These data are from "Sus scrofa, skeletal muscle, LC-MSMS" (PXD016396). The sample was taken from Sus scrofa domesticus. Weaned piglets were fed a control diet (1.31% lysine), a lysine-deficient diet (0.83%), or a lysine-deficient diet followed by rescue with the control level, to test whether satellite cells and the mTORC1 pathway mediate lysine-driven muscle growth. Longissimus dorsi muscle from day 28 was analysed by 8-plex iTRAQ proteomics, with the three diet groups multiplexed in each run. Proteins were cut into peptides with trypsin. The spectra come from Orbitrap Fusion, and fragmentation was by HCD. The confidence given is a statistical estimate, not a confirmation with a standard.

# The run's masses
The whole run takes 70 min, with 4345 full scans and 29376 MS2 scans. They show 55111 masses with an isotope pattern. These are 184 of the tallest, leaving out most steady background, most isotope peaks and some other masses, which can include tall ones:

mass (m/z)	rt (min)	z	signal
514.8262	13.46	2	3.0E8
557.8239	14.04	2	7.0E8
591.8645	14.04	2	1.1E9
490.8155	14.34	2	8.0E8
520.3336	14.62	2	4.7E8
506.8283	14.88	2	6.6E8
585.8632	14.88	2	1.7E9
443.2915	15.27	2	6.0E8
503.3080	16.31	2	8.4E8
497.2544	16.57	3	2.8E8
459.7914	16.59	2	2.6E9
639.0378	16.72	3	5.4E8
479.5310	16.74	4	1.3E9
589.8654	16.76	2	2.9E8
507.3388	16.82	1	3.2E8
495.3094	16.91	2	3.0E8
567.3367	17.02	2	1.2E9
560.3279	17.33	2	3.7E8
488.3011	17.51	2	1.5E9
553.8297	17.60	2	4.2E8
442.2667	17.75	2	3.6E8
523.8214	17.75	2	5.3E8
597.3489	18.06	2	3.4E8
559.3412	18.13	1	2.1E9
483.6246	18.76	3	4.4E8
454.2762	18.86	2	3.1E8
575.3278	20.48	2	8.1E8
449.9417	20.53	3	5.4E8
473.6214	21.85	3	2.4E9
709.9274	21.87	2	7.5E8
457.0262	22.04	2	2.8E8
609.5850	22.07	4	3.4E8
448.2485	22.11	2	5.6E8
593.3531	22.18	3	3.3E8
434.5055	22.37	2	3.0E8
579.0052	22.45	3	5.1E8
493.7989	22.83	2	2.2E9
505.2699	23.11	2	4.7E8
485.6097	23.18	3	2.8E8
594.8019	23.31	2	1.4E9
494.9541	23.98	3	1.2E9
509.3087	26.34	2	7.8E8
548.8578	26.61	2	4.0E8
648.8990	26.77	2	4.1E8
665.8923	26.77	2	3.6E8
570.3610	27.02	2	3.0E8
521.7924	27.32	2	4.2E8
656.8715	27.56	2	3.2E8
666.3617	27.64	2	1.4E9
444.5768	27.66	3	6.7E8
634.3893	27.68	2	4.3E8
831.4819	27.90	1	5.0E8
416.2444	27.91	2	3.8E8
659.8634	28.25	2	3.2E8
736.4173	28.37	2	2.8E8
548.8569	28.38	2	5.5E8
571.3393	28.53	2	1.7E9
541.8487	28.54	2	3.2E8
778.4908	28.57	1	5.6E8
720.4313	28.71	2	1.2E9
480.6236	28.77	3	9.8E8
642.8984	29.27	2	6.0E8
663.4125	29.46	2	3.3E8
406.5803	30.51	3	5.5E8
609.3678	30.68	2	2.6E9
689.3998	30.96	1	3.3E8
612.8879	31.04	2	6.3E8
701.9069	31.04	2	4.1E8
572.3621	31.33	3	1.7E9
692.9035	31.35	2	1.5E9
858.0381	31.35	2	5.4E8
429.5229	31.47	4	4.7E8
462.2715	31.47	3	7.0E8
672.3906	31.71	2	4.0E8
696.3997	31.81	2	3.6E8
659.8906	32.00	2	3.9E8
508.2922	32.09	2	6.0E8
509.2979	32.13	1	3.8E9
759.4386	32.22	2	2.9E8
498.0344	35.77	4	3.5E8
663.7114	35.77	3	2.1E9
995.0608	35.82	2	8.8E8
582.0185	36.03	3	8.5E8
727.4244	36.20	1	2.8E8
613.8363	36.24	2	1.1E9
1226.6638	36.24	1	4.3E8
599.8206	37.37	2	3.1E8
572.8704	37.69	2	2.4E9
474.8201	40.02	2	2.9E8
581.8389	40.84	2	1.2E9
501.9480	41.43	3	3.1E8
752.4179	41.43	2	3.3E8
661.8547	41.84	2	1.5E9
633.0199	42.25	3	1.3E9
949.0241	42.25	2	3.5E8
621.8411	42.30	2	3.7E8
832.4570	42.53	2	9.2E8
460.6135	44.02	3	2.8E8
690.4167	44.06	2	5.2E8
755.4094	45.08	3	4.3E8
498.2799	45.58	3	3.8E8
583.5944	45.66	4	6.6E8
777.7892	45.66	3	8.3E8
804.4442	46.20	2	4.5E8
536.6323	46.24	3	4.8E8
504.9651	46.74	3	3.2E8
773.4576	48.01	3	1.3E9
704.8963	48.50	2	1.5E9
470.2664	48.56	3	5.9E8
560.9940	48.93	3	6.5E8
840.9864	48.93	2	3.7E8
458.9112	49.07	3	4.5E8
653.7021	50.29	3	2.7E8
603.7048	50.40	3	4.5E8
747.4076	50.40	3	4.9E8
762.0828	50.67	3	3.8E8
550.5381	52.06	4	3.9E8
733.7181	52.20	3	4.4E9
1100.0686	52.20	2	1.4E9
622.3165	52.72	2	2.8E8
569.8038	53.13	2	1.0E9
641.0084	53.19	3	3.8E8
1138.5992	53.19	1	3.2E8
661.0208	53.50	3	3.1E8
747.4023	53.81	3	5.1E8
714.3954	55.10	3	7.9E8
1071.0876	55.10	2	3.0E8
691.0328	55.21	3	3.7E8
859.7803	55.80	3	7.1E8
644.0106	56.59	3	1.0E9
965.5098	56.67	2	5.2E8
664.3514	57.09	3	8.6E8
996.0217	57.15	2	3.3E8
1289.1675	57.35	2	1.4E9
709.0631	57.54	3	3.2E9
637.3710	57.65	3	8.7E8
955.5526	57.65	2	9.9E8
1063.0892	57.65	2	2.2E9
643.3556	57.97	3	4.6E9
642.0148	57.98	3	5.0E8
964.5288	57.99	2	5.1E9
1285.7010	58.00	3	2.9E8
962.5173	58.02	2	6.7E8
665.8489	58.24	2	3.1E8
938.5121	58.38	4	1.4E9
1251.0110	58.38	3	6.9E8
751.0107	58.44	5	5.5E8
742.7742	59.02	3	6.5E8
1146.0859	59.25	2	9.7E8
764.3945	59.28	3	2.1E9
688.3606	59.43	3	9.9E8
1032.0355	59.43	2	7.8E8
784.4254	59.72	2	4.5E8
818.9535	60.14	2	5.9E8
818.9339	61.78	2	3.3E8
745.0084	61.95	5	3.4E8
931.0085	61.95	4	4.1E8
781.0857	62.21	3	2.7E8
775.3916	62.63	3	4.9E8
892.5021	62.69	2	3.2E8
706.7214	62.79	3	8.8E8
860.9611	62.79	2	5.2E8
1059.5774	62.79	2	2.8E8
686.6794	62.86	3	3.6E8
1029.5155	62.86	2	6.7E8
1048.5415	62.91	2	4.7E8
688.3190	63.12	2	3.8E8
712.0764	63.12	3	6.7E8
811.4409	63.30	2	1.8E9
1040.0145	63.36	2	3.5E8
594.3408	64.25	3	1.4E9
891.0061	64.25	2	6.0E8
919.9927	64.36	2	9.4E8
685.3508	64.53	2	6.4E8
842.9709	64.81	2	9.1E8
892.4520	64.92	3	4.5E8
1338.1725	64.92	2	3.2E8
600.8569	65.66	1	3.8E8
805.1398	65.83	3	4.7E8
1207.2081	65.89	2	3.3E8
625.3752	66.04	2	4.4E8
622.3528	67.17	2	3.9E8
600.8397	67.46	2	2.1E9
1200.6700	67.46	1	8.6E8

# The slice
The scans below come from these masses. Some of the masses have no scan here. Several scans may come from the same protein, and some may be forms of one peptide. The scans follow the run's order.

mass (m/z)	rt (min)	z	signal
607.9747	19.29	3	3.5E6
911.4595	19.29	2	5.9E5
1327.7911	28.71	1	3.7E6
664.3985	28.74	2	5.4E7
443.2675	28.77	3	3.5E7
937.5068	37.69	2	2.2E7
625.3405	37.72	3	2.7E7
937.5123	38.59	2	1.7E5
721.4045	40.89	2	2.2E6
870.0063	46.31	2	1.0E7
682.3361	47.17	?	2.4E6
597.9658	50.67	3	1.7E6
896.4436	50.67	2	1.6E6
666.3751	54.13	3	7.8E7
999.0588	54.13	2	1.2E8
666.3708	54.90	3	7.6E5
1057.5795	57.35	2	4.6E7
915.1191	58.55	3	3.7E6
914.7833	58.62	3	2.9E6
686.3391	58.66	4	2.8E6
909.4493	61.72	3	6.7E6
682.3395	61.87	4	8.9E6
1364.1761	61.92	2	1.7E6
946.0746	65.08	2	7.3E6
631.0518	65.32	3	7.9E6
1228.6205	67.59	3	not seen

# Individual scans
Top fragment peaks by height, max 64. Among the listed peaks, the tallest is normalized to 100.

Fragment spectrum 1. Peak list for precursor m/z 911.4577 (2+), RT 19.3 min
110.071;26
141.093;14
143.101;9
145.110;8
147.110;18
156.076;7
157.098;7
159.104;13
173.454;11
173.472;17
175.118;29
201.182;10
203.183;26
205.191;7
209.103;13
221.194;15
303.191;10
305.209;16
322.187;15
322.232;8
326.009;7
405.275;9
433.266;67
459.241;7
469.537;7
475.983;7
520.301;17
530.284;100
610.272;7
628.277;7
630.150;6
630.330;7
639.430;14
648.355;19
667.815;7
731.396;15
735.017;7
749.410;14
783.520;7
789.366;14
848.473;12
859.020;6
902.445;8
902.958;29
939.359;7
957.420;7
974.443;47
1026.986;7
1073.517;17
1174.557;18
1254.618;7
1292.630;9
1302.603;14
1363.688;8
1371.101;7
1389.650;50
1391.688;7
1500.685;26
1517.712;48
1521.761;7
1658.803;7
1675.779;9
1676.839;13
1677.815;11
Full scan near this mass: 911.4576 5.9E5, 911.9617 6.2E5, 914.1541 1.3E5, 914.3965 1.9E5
Putative peptide: (itraq8)-QSQTVGQGSDAHFR
P(correct): 0.99
Protein: Titin (A0A8D0VAN1)
Marked peaks: 175.12 = y1; 322.19 = y2; 459.24 = y3; 530.28 = y4; 789.37 = y7; 974.44 = y9; 1073.52 = y10; 1174.56 = y11; 1302.60 = y12; 1389.65 = y13; 433.27 = b1; 520.30 = b2; 648.36 = b3; 749.41 = b4; 848.47 = b5; 1292.63 = b10; 1363.69 = b11; 628.28 = y5-NH3; 957.42 = y9-NH3; 731.40 = b4-H2O; 405.28 = a1; 902.45 = parent-H2O(2+); 902.96 = parent-NH3(2+); 157.10 = int VG; 209.10 = int AH; 110.07 = imm(H)

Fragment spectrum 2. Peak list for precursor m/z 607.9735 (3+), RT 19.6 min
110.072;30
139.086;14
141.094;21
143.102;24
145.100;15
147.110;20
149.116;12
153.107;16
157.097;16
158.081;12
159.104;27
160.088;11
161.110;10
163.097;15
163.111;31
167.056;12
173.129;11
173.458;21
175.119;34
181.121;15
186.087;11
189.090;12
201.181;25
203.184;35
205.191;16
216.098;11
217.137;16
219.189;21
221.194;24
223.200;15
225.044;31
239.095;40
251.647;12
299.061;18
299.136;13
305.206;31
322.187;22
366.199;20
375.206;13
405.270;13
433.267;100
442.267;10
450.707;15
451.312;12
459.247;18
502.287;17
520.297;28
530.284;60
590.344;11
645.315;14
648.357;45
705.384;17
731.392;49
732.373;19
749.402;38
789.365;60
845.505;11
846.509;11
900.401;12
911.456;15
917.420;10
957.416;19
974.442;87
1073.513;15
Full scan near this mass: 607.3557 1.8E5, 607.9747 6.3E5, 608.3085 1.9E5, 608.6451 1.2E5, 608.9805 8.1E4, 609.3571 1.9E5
Same neutral mass as scan 1, at another charge and at about the same time. The peaks in common include that scan's b4, y1, y2, y3, y4, y7, y9 and y10.
Putative peptide: (itraq8)-QSQTVGQGSDAHFR
P(correct): 0.99
Protein: Titin (A0A8D0VAN1)
Marked peaks: 175.12 = y1; 322.19 = y2; 459.25 = y3; 530.28 = y4; 645.32 = y5; 789.37 = y7; 917.42 = y8; 974.44 = y9; 1073.51 = y10; 433.27 = b1; 520.30 = b2; 648.36 = b3; 749.40 = b4; 900.40 = y8-NH3; 450.71 = y8-NH3(2+); 957.42 = y9-NH3; 502.29 = b2-H2O; 731.39 = b4-H2O; 732.37 = b4-NH3; 405.27 = a1; 911.46 = parent(2+); 157.10 = int VG; 186.09 = int GQ; 216.10 = int SQ; 110.07 = imm(H)

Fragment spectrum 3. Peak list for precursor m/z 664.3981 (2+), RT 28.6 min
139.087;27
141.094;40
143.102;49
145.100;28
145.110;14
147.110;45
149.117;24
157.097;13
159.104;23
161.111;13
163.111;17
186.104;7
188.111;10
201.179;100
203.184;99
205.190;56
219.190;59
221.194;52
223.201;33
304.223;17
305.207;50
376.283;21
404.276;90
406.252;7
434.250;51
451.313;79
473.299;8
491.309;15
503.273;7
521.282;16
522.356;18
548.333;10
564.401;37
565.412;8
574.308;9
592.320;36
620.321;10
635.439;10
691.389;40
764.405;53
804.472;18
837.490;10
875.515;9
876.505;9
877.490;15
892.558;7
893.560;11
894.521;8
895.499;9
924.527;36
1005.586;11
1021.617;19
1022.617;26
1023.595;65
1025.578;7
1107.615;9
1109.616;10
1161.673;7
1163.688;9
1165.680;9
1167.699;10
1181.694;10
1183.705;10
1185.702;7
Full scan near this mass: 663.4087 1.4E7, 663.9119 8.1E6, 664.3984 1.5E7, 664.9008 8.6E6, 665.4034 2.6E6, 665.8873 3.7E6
Putative peptide: (itraq8)-VSGTDLK(itraq8)
P(correct): 0.95
Protein: Titin (A0A8D0VAN1)
Marked peaks: 451.31 = y1; 564.40 = y2; 837.49 = y5; 924.53 = y6; 404.28 = b1; 491.31 = b2; 548.33 = b3; 764.41 = b5; 877.49 = b6; 473.30 = b2-H2O; 376.28 = a1

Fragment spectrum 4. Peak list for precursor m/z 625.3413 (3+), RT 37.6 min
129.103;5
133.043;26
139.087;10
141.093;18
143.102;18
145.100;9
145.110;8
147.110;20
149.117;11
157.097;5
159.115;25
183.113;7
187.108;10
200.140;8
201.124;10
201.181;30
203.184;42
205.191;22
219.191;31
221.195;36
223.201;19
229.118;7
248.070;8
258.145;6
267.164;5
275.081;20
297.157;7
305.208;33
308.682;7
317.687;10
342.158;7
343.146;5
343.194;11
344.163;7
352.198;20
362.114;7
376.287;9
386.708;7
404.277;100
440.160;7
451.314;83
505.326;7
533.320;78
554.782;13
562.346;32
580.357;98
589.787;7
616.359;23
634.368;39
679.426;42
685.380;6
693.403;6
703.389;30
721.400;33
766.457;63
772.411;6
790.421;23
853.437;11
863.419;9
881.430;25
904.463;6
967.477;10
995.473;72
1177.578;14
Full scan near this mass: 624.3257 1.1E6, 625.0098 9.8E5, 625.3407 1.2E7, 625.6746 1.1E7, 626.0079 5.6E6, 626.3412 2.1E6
Putative peptide: (itraq8)-VETSC(cam)NLSVEK(itraq8)
P(correct): 0.99
Protein: Titin (A0A8D0VAN1)
Marked peaks: 451.31 = y1; 580.36 = y2; 679.43 = y3; 766.46 = y4; 404.28 = b1; 533.32 = b2; 634.37 = b3; 721.40 = b4; 881.43 = b5; 995.47 = b6; 562.35 = y2-H2O; 616.36 = b3-H2O; 703.39 = b4-H2O; 863.42 = b5-H2O; 1177.58 = b8-H2O; 376.29 = a1; 505.33 = a2; 693.40 = a4; 853.44 = a5; 967.48 = a6; 183.11 = int LS-H2O; 187.11 = int SV; 201.12 = int LS; 229.12 = int VE; 248.07 = int SC(cam); 275.08 = int C(cam)N; 133.04 = imm(C(cam))

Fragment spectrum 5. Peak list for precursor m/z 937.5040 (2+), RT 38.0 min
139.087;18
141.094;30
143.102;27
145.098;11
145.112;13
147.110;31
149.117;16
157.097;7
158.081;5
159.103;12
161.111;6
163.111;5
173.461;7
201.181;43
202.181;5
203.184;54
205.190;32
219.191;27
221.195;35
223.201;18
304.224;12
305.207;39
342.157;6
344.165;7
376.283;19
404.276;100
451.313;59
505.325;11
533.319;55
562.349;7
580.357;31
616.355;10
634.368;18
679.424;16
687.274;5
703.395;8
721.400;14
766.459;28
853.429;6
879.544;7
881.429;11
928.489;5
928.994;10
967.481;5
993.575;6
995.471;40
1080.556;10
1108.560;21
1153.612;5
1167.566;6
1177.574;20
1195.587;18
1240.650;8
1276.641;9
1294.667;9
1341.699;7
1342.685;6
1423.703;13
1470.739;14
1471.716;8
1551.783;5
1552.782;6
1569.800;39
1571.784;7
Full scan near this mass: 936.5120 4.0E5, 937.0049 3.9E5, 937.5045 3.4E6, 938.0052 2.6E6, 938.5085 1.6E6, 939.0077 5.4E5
Same neutral mass as scan 4, at another charge and at about the same time. Shared peaks include that scan's b3, b4, b5, b6, y1, y2, y3 and y4.
Putative peptide: (itraq8)-VETSC(cam)NLSVEK(itraq8)
P(correct): 0.99
Protein: Titin (A0A8D0VAN1)
Marked peaks: 451.31 = y1; 580.36 = y2; 679.42 = y3; 766.46 = y4; 879.54 = y5; 993.58 = y6; 1153.61 = y7; 1240.65 = y8; 1341.70 = y9; 1470.74 = y10; 404.28 = b1; 533.32 = b2; 634.37 = b3; 721.40 = b4; 881.43 = b5; 995.47 = b6; 1108.56 = b7; 1195.59 = b8; 1294.67 = b9; 1423.70 = b10; 562.35 = y2-H2O; 616.36 = b3-H2O; 703.40 = b4-H2O; 1177.57 = b8-H2O; 1276.64 = b9-H2O; 376.28 = a1; 505.33 = a2; 853.43 = a5; 967.48 = a6; 1080.56 = a7; 928.49 = parent-H2O(2+); 928.99 = parent-NH3(2+)

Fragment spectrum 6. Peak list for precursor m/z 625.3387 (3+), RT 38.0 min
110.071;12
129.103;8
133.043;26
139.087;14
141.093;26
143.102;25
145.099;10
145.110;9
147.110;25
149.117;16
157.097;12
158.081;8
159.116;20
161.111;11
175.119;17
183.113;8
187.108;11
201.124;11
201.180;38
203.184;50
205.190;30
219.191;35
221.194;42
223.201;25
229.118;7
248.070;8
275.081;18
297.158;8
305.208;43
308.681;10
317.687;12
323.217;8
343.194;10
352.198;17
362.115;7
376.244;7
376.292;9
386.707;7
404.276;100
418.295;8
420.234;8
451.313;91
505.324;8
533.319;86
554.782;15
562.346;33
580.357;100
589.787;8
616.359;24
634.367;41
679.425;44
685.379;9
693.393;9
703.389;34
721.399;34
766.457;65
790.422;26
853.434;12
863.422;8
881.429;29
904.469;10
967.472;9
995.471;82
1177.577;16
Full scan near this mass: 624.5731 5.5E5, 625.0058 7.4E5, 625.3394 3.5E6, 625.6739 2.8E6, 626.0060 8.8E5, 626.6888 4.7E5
Same neutral mass as scan 5, at another charge and at about the same time. The peaks in common include that scan's b3, b4, b5, b6, y1, y2, y3 and y4.
Putative peptide: (itraq8)-VETSC(cam)NLSVEK(itraq8)
P(correct): 0.99
Protein: Titin (A0A8D0VAN1)
Marked peaks: 451.31 = y1; 580.36 = y2; 679.43 = y3; 766.46 = y4; 404.28 = b1; 533.32 = b2; 634.37 = b3; 721.40 = b4; 881.43 = b5; 995.47 = b6; 562.35 = y2-H2O; 616.36 = b3-H2O; 703.39 = b4-H2O; 863.42 = b5-H2O; 1177.58 = b8-H2O; 505.32 = a2; 853.43 = a5; 967.47 = a6; 183.11 = int LS-H2O; 187.11 = int SV; 201.12 = int LS; 229.12 = int VE; 248.07 = int SC(cam); 275.08 = int C(cam)N; 133.04 = imm(C(cam))

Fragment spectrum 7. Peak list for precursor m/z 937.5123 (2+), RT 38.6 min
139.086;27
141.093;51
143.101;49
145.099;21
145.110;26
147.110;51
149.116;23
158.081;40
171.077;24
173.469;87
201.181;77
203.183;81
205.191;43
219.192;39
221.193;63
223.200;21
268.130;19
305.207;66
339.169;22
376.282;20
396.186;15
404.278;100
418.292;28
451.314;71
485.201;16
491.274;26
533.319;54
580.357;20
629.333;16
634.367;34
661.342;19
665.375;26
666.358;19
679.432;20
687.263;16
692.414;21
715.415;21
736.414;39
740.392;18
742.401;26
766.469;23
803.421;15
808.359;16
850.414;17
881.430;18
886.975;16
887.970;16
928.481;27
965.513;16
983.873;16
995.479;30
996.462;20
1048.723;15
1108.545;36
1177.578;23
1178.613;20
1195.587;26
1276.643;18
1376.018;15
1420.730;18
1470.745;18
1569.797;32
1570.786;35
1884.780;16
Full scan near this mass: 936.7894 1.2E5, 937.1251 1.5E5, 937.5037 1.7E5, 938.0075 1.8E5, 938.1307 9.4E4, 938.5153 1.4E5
The same neutral mass as scan 4, at another charge. The peaks in common include that scan's b2, b3, b5, b6, y1, y2, y3 and y4.
Putative peptide: (itraq8)-VETSC(cam)NLSVEK(itraq8)
P(correct): 0.99
Protein: Titin (A0A8D0VAN1)
Marked peaks: 451.31 = y1; 580.36 = y2; 679.43 = y3; 766.47 = y4; 1470.75 = y10; 404.28 = b1; 533.32 = b2; 634.37 = b3; 881.43 = b5; 995.48 = b6; 1108.55 = b7; 1195.59 = b8; 1177.58 = b8-H2O; 1276.64 = b9-H2O; 376.28 = a1

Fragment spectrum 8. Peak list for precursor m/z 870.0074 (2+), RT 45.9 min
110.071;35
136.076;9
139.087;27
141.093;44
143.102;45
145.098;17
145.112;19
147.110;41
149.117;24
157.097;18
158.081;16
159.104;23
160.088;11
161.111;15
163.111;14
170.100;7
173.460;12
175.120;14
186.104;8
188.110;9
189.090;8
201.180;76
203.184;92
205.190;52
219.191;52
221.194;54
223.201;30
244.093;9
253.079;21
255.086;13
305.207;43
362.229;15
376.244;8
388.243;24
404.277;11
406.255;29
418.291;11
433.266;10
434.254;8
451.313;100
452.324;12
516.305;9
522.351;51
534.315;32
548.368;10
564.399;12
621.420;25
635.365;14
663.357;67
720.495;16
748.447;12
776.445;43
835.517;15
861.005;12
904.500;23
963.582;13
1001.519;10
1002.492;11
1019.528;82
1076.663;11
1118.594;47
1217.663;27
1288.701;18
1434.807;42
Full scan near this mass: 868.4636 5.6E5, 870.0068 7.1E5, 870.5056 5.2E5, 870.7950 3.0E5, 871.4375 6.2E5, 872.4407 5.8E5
Putative peptide: (itraq8)-TQELQDVVAK(itraq8)
P(correct): 0.99
Protein: Titin (A0A8D0VAN1)
Marked peaks: 451.31 = y1; 522.35 = y2; 621.42 = y3; 720.50 = y4; 835.52 = y5; 963.58 = y6; 1076.66 = y7; 406.26 = b1; 534.32 = b2; 663.36 = b3; 776.45 = b4; 904.50 = b5; 1019.53 = b6; 1118.59 = b7; 1217.66 = b8; 1288.70 = b9; 516.31 = b2-H2O; 1001.52 = b6-H2O; 1002.49 = b6-NH3; 635.37 = a3; 748.45 = a4; 861.01 = parent-H2O(2+)

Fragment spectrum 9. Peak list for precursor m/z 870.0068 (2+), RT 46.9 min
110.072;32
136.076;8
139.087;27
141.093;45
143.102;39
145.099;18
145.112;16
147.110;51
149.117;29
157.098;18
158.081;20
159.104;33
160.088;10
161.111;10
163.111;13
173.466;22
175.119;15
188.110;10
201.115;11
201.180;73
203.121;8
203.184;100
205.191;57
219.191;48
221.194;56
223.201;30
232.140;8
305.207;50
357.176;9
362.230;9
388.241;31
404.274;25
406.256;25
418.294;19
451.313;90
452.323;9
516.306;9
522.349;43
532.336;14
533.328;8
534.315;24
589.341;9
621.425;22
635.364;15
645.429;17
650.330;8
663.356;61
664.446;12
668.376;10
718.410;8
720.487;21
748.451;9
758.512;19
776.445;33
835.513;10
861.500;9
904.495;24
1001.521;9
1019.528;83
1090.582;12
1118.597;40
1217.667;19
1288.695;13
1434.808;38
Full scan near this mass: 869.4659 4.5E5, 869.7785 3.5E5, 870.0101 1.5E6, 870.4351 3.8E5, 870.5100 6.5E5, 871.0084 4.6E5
Same precursor as scan 8. The peaks in common include that scan's b7, b8, b9, y1, y2, y3, y4 and y5.
Putative peptide: (itraq8)-TQELQDVVAK(itraq8)
P(correct): 0.99
Protein: Titin (A0A8D0VAN1)
Marked peaks: 451.31 = y1; 522.35 = y2; 621.43 = y3; 720.49 = y4; 835.51 = y5; 406.26 = b1; 534.32 = b2; 663.36 = b3; 776.45 = b4; 904.50 = b5; 1019.53 = b6; 1118.60 = b7; 1217.67 = b8; 1288.70 = b9; 516.31 = b2-H2O; 1001.52 = b6-H2O; 635.36 = a3; 861.50 = parent-NH3(2+); 357.18 = int LQD

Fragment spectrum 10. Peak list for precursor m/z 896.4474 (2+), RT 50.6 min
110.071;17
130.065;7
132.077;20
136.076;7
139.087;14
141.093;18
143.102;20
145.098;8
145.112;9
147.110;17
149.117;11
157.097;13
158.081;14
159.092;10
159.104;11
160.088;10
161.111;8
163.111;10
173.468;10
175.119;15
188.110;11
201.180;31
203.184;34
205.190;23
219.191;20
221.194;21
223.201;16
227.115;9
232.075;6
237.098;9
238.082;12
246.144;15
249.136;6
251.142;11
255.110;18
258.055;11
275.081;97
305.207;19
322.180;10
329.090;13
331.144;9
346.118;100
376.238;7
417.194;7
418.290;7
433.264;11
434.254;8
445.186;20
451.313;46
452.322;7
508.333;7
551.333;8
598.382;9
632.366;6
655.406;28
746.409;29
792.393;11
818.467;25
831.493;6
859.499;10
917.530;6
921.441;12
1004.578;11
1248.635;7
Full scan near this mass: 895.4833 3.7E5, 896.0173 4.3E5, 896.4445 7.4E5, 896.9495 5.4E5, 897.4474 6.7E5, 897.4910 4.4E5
Putative peptide: NC(cam)AVVDESVYGFK(itraq8)
P(correct): 0.99
Protein: Titin (A0A8D0VAN1)
Marked peaks: 451.31 = y1; 598.38 = y2; 655.41 = y3; 818.47 = y4; 917.53 = y5; 1004.58 = y6; 1248.64 = y8; 275.08 = b2; 346.12 = b3; 445.19 = b4; 258.06 = b2-NH3; 329.09 = b3-NH3; 331.14 = int C(cam)AV; 136.08 = imm(Y)

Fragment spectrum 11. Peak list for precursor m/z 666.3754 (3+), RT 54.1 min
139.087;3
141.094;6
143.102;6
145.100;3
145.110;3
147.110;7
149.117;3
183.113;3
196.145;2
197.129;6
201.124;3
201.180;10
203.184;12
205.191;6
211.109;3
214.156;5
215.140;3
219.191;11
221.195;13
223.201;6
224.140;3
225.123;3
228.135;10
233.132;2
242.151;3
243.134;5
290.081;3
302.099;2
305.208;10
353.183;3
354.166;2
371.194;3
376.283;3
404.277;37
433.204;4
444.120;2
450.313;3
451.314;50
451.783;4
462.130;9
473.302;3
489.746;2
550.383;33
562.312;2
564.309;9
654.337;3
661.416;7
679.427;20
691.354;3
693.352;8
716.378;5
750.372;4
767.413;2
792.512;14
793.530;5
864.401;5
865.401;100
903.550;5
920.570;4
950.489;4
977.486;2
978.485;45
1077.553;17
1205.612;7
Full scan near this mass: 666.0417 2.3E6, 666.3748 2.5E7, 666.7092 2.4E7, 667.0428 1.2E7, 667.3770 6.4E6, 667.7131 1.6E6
Putative peptide: (itraq8)-VC(cam)EGDIVQLEVK(itraq8)
P(correct): 0.99
Protein: Titin (A0A8D0VAN1)
Marked peaks: 451.31 = y1; 550.38 = y2; 679.43 = y3; 792.51 = y4; 920.57 = y5; 404.28 = b1; 564.31 = b2; 693.35 = b3; 750.37 = b4; 865.40 = b5; 978.49 = b6; 1077.55 = b7; 1205.61 = b8; 661.42 = y3-H2O; 903.55 = y5-NH3; 451.78 = y5-H2O(2+); 376.28 = a1; 950.49 = a6; 214.16 = int QL-CO; 215.14 = int LE-CO; 225.12 = int LE-H2O; 228.14 = int VQ; 242.15 = int QL; 243.13 = int LE; 290.08 = int C(cam)E; 302.10 = int EGD; 353.18 = int QLE-H2O; 371.19 = int QLE; 462.13 = int C(cam)EGD

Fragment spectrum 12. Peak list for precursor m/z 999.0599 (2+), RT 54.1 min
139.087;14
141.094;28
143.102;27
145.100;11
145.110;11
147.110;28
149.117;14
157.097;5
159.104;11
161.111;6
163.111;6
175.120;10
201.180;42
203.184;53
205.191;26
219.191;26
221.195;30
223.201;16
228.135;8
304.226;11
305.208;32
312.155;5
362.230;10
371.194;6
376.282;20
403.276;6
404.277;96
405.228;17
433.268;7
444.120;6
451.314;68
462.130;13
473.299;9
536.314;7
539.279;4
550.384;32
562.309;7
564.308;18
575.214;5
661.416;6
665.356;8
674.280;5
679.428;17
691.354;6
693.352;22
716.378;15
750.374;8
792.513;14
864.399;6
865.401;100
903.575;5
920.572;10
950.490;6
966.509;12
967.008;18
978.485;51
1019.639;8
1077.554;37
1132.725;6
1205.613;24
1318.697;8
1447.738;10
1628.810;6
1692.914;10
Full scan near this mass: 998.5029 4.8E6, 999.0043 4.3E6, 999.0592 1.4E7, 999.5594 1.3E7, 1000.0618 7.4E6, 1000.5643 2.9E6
Same neutral mass as scan 11, at another charge and at about the same time. The peaks in common include that scan's b6, b7, b8, y1, y2, y3, y4 and y5.
Putative peptide: (itraq8)-VC(cam)EGDIVQLEVK(itraq8)
P(correct): 0.99
Protein: Titin (A0A8D0VAN1)
Marked peaks: 451.31 = y1; 550.38 = y2; 679.43 = y3; 792.51 = y4; 920.57 = y5; 1019.64 = y6; 1132.73 = y7; 404.28 = b1; 564.31 = b2; 693.35 = b3; 750.37 = b4; 865.40 = b5; 978.49 = b6; 1077.55 = b7; 1205.61 = b8; 1318.70 = b9; 1447.74 = b10; 661.42 = y3-H2O; 376.28 = a1; 536.31 = a2; 665.36 = a3; 950.49 = a6; 228.14 = int VQ; 371.19 = int QLE; 462.13 = int C(cam)EGD
Likely interfering peptide: (itraq8)-GAEEM(ox)ETVIPVDVMR [z=2] - 175.12 = y1; 405.23 = y3; 433.27 = b2; 562.31 = b3; 691.35 = b4; 716.38 = y6

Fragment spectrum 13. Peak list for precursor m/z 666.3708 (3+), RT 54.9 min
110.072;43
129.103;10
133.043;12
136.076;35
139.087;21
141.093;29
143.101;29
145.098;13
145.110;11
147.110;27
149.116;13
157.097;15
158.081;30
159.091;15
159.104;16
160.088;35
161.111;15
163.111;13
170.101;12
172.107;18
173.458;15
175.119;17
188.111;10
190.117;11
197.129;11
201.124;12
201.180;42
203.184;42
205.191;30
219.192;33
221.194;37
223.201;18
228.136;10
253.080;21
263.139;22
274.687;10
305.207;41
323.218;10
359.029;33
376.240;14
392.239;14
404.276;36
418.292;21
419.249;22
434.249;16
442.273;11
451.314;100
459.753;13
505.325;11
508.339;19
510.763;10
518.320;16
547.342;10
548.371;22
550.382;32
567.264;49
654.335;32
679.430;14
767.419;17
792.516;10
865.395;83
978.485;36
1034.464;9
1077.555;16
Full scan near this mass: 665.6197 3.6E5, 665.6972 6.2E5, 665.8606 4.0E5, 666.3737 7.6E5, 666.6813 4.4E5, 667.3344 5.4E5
Same precursor as scan 11. Shared peaks include scan 11's b1, b5, b6, b7, y1, y2, y3 and y4.
Putative peptide: (itraq8)-VC(cam)EGDIVQLEVK(itraq8)
P(correct): 0.99
Protein: Titin (A0A8D0VAN1)
Marked peaks: 451.31 = y1; 550.38 = y2; 679.43 = y3; 792.52 = y4; 404.28 = b1; 865.40 = b5; 978.49 = b6; 1077.56 = b7; 133.04 = imm(C(cam))

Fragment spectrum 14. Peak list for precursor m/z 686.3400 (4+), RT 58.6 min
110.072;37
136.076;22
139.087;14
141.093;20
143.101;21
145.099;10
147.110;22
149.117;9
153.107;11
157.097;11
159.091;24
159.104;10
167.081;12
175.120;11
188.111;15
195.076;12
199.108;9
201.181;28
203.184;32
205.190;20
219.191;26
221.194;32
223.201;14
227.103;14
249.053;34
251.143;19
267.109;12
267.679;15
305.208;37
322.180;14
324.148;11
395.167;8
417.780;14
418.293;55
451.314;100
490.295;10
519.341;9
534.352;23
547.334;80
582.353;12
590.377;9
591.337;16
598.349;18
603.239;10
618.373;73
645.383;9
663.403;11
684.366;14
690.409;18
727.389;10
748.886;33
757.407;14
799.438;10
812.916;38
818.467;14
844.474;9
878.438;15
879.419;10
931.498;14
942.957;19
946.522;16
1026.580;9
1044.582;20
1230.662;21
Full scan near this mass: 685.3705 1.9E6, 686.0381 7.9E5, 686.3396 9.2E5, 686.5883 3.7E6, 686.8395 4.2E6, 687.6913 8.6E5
Putative peptide: (itraq8)-LEAPESIWHEQMEMEM(ox)K(itraq8)
P(correct): 0.95
Runners-up: (itraq8)-LEAPESIWHEQMEM(ox)EMK(itraq8) (prob. 0.05)
The site of the modification is ambiguous.
Protein: Titin (A0A8D0VAN1)
Marked peaks (top candidate): 451.31 = y1; 598.35 = y2; 727.39 = y3; 418.29 = b1; 547.33 = b2; 618.37 = b3; 844.47 = b5; 931.50 = b6; 1044.58 = b7; 1230.66 = b8; 684.37 = b9(2+); 748.89 = b10(2+); 812.92 = b11(2+); 878.44 = b12(2+); 942.96 = b13(2+); 534.35 = y2-CH4SO; 1026.58 = b7-H2O; 519.34 = a2; 590.38 = a3; 199.11 = int PE-CO; 227.10 = int PE; 267.11 = int HE; 395.17 = int HEQ; 110.07 = imm(H); 159.09 = imm(W)

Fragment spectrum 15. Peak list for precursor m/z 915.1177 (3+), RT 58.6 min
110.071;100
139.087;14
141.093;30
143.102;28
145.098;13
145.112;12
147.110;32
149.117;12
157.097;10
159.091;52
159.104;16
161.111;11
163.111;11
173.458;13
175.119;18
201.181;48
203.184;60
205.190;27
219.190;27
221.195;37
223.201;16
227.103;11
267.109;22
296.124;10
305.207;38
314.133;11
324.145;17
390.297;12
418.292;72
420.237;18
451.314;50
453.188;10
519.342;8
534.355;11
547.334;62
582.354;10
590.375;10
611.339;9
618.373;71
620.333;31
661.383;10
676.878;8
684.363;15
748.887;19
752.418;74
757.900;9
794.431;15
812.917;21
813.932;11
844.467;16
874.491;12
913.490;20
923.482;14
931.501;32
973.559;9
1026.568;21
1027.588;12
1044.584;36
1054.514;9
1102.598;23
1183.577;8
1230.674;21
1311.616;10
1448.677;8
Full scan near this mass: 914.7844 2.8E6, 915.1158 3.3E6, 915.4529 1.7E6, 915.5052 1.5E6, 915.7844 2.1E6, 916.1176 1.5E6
Putative peptide: (itraq8)-LEAPESIWHEQM(ox)EMEMK(itraq8) selected as M+1
P(correct): 0.50
Runners-up: (itraq8)-LEAPESIWHEQMEM(ox)EMK(itraq8) selected as M+1 (prob. 0.50)
The site of the modification is ambiguous.
Protein: Titin (A0A8D0VAN1)
Marked peaks (top candidate): 451.31 = y1; 582.35 = y2; 418.29 = b1; 547.33 = b2; 618.37 = b3; 844.47 = b5; 931.50 = b6; 1044.58 = b7; 1230.67 = b8; 684.36 = b9(2+); 748.89 = b10(2+); 812.92 = b11(2+); 1054.51 = y6-CH4SO; 1311.62 = y8-CH4SO; 1448.68 = y9-CH4SO; 913.49 = b6-H2O; 1026.57 = b7-H2O; 390.30 = a1; 519.34 = a2; 590.38 = a3; 227.10 = int PE; 267.11 = int HE; 296.12 = int PES-H2O; 314.13 = int PES; 324.15 = int WH; 453.19 = int WHE; 110.07 = imm(H); 159.09 = imm(W)

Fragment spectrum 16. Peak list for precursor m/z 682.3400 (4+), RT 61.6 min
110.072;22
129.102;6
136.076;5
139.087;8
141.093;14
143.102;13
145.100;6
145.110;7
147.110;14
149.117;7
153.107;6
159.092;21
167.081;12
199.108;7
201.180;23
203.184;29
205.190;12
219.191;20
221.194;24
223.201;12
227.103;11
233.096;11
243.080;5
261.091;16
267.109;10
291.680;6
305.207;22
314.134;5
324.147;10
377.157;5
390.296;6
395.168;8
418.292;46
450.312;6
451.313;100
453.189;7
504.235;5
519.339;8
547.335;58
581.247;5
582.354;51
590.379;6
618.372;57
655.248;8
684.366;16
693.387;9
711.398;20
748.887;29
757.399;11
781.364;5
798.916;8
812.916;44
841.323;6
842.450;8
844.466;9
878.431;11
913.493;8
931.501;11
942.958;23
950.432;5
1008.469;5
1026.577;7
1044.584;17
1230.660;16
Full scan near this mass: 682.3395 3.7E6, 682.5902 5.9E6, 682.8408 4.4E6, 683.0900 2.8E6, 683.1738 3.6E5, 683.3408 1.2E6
Against scan 14, this peptide measures about 16.00 Da lighter. Shared peaks include scan 14's b7, b8, b9(2+), b10(2+), b11(2+), b12(2+), b13(2+) and y1. Moved by the same mass: scan 14's y2 to 582.35, y3 to 711.40.
Putative peptide: (itraq8)-LEAPESIWHEQMEMEMK(itraq8)
P(correct): 0.99
Protein: Titin (A0A8D0VAN1)
Marked peaks: 451.31 = y1; 582.35 = y2; 291.68 = y2(2+); 711.40 = y3; 842.45 = y4; 418.29 = b1; 547.34 = b2; 618.37 = b3; 844.47 = b5; 931.50 = b6; 1044.58 = b7; 1230.66 = b8; 684.37 = b9(2+); 748.89 = b10(2+); 812.92 = b11(2+); 878.43 = b12(2+); 942.96 = b13(2+); 1008.47 = b14(2+); 693.39 = y3-H2O; 913.49 = b6-H2O; 1026.58 = b7-H2O; 390.30 = a1; 519.34 = a2; 590.38 = a3; 199.11 = int PE-CO; 227.10 = int PE; 233.10 = int ME-CO; 243.08 = int ME-H2O; 261.09 = int ME; 267.11 = int HE; 314.13 = int PES; 377.16 = int HEQ-H2O; 395.17 = int HEQ; 453.19 = int WHE; 581.25 = int WHEQ; 110.07 = imm(H); 159.09 = imm(W)

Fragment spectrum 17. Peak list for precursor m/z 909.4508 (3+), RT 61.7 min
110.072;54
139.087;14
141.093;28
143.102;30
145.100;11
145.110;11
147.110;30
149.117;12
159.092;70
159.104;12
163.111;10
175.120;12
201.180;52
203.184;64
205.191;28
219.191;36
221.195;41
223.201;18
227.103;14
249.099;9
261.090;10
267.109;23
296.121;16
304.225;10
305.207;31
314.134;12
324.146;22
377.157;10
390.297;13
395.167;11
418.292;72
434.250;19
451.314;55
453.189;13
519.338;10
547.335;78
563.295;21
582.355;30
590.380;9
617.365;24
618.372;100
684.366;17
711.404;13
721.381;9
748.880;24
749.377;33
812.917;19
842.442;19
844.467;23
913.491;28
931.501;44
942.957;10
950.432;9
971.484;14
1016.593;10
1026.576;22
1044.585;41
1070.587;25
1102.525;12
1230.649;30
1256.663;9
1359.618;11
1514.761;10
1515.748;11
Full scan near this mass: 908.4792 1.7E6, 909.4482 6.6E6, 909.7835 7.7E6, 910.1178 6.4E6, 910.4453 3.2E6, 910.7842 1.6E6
The same neutral mass as scan 16, in a different charge state and at about the same time. Shared peaks include scan 16's b9(2+), b10(2+), b11(2+), b13(2+), y1, y2, y3 and y4.
Putative peptide: (itraq8)-LEAPESIWHEQMEMEMK(itraq8)
P(correct): 0.99
Protein: Titin (A0A8D0VAN1)
Marked peaks: 451.31 = y1; 582.36 = y2; 711.40 = y3; 842.44 = y4; 971.48 = y5; 1102.53 = y6; 1359.62 = y8; 418.29 = b1; 547.34 = b2; 618.37 = b3; 844.47 = b5; 931.50 = b6; 1044.59 = b7; 1230.65 = b8; 684.37 = b9(2+); 748.88 = b10(2+); 812.92 = b11(2+); 942.96 = b13(2+); 913.49 = b6-H2O; 1026.58 = b7-H2O; 390.30 = a1; 519.34 = a2; 590.38 = a3; 1016.59 = a7; 227.10 = int PE; 249.10 = int HE-H2O; 261.09 = int ME; 267.11 = int HE; 296.12 = int PES-H2O; 314.13 = int PES; 324.15 = int WH; 377.16 = int HEQ-H2O; 395.17 = int HEQ; 453.19 = int WHE; 110.07 = imm(H); 159.09 = imm(W); 749.38 = b10(2+) iso1

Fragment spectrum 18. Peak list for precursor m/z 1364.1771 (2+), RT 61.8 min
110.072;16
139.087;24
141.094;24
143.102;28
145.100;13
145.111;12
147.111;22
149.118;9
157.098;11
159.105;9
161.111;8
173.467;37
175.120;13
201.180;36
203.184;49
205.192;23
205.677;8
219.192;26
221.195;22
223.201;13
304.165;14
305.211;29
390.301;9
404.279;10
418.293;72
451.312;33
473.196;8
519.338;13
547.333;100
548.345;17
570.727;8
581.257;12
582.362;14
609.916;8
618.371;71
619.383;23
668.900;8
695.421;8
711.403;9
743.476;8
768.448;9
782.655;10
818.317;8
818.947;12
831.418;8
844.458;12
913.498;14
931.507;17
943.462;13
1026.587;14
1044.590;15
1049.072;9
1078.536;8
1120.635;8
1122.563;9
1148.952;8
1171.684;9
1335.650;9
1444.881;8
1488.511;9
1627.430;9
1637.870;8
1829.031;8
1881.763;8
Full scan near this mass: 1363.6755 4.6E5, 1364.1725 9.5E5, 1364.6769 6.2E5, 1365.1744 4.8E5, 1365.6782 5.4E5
Putative peptide: (itraq8)-LEAPESIWHEQMEMEMK(itraq8) selected as M+1
P(correct): 0.98
Protein: Titin (A0A8D0VAN1)
Marked peaks: 451.31 = y1; 582.36 = y2; 711.40 = y3; 418.29 = b1; 547.33 = b2; 618.37 = b3; 844.46 = b5; 931.51 = b6; 1044.59 = b7; 913.50 = b6-H2O; 1026.59 = b7-H2O; 390.30 = a1; 519.34 = a2; 110.07 = imm(H); 305.21 = tag ion

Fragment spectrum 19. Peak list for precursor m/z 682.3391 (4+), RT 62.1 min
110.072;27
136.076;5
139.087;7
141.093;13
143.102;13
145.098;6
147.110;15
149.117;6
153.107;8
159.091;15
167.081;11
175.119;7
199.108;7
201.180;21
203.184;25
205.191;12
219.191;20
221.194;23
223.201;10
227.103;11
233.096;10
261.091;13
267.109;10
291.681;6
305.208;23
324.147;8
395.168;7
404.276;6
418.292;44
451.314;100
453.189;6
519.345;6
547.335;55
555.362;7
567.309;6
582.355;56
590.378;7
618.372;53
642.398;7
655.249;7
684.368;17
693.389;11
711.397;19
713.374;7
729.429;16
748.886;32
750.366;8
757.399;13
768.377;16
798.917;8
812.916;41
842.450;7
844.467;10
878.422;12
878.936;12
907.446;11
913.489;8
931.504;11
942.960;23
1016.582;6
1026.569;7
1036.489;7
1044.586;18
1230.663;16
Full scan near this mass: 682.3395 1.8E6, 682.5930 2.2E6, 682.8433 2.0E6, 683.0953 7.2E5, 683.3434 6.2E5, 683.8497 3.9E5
Same neutral mass as scan 17, at another charge and at about the same time. Shared peaks include that scan's b9(2+), b10(2+), b11(2+), b13(2+), y1, y2, y3 and y4.
Putative peptide: (itraq8)-LEAPESIWHEQMEMEMK(itraq8)
P(correct): 0.99
Protein: Titin (A0A8D0VAN1)
Marked peaks: 451.31 = y1; 582.36 = y2; 291.68 = y2(2+); 711.40 = y3; 842.45 = y4; 418.29 = b1; 547.34 = b2; 618.37 = b3; 844.47 = b5; 931.50 = b6; 1044.59 = b7; 1230.66 = b8; 684.37 = b9(2+); 748.89 = b10(2+); 812.92 = b11(2+); 878.42 = b12(2+); 942.96 = b13(2+); 693.39 = y3-H2O; 913.49 = b6-H2O; 1026.57 = b7-H2O; 519.35 = a2; 590.38 = a3; 1016.58 = a7; 199.11 = int PE-CO; 227.10 = int PE; 233.10 = int ME-CO; 261.09 = int ME; 267.11 = int HE; 395.17 = int HEQ; 110.07 = imm(H); 159.09 = imm(W)

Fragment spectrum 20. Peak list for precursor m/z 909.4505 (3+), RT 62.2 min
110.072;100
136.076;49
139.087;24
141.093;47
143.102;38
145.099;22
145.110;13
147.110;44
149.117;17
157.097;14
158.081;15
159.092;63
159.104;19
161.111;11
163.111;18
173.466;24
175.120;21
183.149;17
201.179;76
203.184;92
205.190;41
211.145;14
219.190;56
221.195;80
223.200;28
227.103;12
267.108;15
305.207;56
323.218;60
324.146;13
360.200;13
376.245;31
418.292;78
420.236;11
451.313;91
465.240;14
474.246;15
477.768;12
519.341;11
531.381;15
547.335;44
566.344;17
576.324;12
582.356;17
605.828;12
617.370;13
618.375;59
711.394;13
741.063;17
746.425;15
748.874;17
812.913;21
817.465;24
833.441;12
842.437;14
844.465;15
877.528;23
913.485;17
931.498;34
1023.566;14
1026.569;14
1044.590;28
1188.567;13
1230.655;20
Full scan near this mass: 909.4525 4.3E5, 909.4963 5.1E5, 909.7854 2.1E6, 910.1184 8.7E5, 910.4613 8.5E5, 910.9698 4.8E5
The same precursor as scan 17. The peaks in common include scan 17's b7, b8, b10(2+), b11(2+), y1, y2, y3 and y4.
Putative peptide: (itraq8)-LEAPESIWHEQMEMEMK(itraq8)
P(correct): 0.99
Protein: Titin (A0A8D0VAN1)
Marked peaks: 451.31 = y1; 582.36 = y2; 711.39 = y3; 842.44 = y4; 418.29 = b1; 547.34 = b2; 618.38 = b3; 844.47 = b5; 931.50 = b6; 1044.59 = b7; 1230.66 = b8; 748.87 = b10(2+); 812.91 = b11(2+); 913.49 = b6-H2O; 1026.57 = b7-H2O; 519.34 = a2; 110.07 = imm(H); 159.09 = imm(W)

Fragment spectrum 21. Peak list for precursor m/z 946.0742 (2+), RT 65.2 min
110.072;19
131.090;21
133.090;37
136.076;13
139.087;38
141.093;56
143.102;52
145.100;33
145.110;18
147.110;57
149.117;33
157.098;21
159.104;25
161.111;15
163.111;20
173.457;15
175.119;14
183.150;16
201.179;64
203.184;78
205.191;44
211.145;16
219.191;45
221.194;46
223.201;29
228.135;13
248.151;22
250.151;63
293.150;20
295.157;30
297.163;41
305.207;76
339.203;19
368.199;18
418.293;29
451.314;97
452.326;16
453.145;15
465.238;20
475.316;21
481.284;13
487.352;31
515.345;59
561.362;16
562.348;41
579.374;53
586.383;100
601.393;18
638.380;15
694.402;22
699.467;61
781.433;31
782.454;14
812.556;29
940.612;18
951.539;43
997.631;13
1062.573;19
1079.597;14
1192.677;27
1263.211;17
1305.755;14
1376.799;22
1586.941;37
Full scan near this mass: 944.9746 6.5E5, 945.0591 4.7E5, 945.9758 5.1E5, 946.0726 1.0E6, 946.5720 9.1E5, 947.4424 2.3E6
Putative peptide: (itraq8)-PIAILQGLSDQK(itraq8)
P(correct): 0.99
Protein: Titin (A0A8D0VAN1)
Marked peaks: 451.31 = y1; 579.37 = y2; 694.40 = y3; 781.43 = y4; 951.54 = y6; 1079.60 = y7; 1192.68 = y8; 1305.76 = y9; 1376.80 = y10; 515.35 = b2; 586.38 = b3; 699.47 = b4; 812.56 = b5; 940.61 = b6; 997.63 = b7; 561.36 = y2-H2O; 562.35 = y2-NH3; 1062.57 = y7-NH3; 487.35 = a2

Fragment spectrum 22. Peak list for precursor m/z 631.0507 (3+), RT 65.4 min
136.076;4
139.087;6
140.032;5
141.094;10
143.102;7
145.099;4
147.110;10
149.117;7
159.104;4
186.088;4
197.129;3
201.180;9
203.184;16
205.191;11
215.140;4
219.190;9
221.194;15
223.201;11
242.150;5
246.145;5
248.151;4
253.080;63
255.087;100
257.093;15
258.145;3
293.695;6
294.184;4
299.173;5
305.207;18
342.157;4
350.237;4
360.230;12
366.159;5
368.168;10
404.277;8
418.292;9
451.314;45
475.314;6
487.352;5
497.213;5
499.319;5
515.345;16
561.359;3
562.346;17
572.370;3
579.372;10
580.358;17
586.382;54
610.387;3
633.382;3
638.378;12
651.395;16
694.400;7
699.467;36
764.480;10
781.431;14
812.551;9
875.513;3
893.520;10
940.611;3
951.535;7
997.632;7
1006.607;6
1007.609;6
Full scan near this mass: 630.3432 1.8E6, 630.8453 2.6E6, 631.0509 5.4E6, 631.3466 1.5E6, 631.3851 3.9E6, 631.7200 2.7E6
The same neutral mass as scan 21, in a different charge state and at about the same time. Shared peaks include scan 21's b5, b6, b7, y1, y2, y3, y4 and y6.
Putative peptide: (itraq8)-PIAILQGLSDQK(itraq8)
P(correct): 0.99
Protein: Titin (A0A8D0VAN1)
Marked peaks: 451.31 = y1; 579.37 = y2; 694.40 = y3; 781.43 = y4; 951.54 = y6; 515.35 = b2; 586.38 = b3; 699.47 = b4; 812.55 = b5; 940.61 = b6; 997.63 = b7; 561.36 = y2-H2O; 562.35 = y2-NH3; 487.35 = a2; 258.15 = int GLS

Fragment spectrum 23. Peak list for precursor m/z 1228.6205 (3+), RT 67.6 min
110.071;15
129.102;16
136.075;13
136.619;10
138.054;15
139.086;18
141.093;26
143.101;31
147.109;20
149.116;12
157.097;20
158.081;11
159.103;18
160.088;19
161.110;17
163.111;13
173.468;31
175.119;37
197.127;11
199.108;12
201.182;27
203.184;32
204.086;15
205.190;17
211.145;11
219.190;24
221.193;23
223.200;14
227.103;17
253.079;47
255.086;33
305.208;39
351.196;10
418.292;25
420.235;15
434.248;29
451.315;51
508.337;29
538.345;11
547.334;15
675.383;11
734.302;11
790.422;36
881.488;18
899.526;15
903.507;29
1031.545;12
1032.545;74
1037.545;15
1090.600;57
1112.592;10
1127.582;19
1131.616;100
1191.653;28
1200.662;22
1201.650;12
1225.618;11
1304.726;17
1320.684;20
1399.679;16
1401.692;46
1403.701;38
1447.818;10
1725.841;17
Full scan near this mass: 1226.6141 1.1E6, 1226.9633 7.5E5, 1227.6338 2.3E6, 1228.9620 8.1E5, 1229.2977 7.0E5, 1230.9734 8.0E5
Putative peptide: (itraq8)-ELQDIEVPESFSGELEC(cam)IITPENIEGK(itraq8)
P(correct): 0.90
Protein: Titin (A0A8D0VAN1)
Marked peaks: 451.32 = y1; 508.34 = y2; 1090.60 = y7; 1191.65 = y8; 1304.73 = y9; 434.25 = b1; 547.33 = b2; 790.42 = b4; 903.51 = b5; 1032.55 = b6; 1131.62 = b7; 305.21 = tag ion

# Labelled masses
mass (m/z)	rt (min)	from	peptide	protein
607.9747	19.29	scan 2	(itraq8)-QSQTVGQGSDAHFR	Titin (A0A8D0VAN1)
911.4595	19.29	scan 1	(itraq8)-QSQTVGQGSDAHFR	Titin (A0A8D0VAN1)
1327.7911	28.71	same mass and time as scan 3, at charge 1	(itraq8)-VSGTDLK(itraq8)	Titin (A0A8D0VAN1)
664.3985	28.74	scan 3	(itraq8)-VSGTDLK(itraq8)	Titin (A0A8D0VAN1)
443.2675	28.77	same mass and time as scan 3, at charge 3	(itraq8)-VSGTDLK(itraq8)	Titin (A0A8D0VAN1)
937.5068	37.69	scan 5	(itraq8)-VETSC(cam)NLSVEK(itraq8)	Titin (A0A8D0VAN1)
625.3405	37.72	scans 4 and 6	(itraq8)-VETSC(cam)NLSVEK(itraq8)	Titin (A0A8D0VAN1)
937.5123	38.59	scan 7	(itraq8)-VETSC(cam)NLSVEK(itraq8)	Titin (A0A8D0VAN1)
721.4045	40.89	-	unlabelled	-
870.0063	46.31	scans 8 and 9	(itraq8)-TQELQDVVAK(itraq8)	Titin (A0A8D0VAN1)
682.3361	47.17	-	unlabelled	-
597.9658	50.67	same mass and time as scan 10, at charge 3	NC(cam)AVVDESVYGFK(itraq8)	Titin (A0A8D0VAN1)
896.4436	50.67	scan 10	NC(cam)AVVDESVYGFK(itraq8)	Titin (A0A8D0VAN1)
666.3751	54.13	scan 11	(itraq8)-VC(cam)EGDIVQLEVK(itraq8)	Titin (A0A8D0VAN1)
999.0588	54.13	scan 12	(itraq8)-VC(cam)EGDIVQLEVK(itraq8)	Titin (A0A8D0VAN1)
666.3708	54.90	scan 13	(itraq8)-VC(cam)EGDIVQLEVK(itraq8)	Titin (A0A8D0VAN1)
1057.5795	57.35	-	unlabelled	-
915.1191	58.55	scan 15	(itraq8)-LEAPESIWHEQM(ox)EMEMK(itraq8) selected as M+1 (site uncertain)	Titin (A0A8D0VAN1)
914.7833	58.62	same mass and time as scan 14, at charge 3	(itraq8)-LEAPESIWHEQMEMEM(ox)K(itraq8) (site uncertain)	Titin (A0A8D0VAN1)
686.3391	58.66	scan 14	(itraq8)-LEAPESIWHEQMEMEM(ox)K(itraq8) (site uncertain)	Titin (A0A8D0VAN1)
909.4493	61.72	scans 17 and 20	(itraq8)-LEAPESIWHEQMEMEMK(itraq8)	Titin (A0A8D0VAN1)
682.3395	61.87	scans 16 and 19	(itraq8)-LEAPESIWHEQMEMEMK(itraq8)	Titin (A0A8D0VAN1)
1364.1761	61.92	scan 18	(itraq8)-LEAPESIWHEQMEMEMK(itraq8) selected as M+1	Titin (A0A8D0VAN1)
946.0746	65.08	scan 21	(itraq8)-PIAILQGLSDQK(itraq8)	Titin (A0A8D0VAN1)
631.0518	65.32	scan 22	(itraq8)-PIAILQGLSDQK(itraq8)	Titin (A0A8D0VAN1)
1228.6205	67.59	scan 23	(itraq8)-ELQDIEVPESFSGELEC(cam)IITPENIEGK(itraq8)	Titin (A0A8D0VAN1)

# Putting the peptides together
- Scans 1, 2, 3, 4, 5, 6, 7, 8, 9, 10, 11, 12, 13, 14, 15, 16, 17, 18, 19, 20, 21, 22 and 23: 9 peptides of Titin (A0A8D0VAN1). These scans cover residues 2024-2037, 2116-2125, 2211-2237, 2294-2317, 2461-2471, 2707-2719, 3307-3313 and 3372-3388 of its 26898 residues.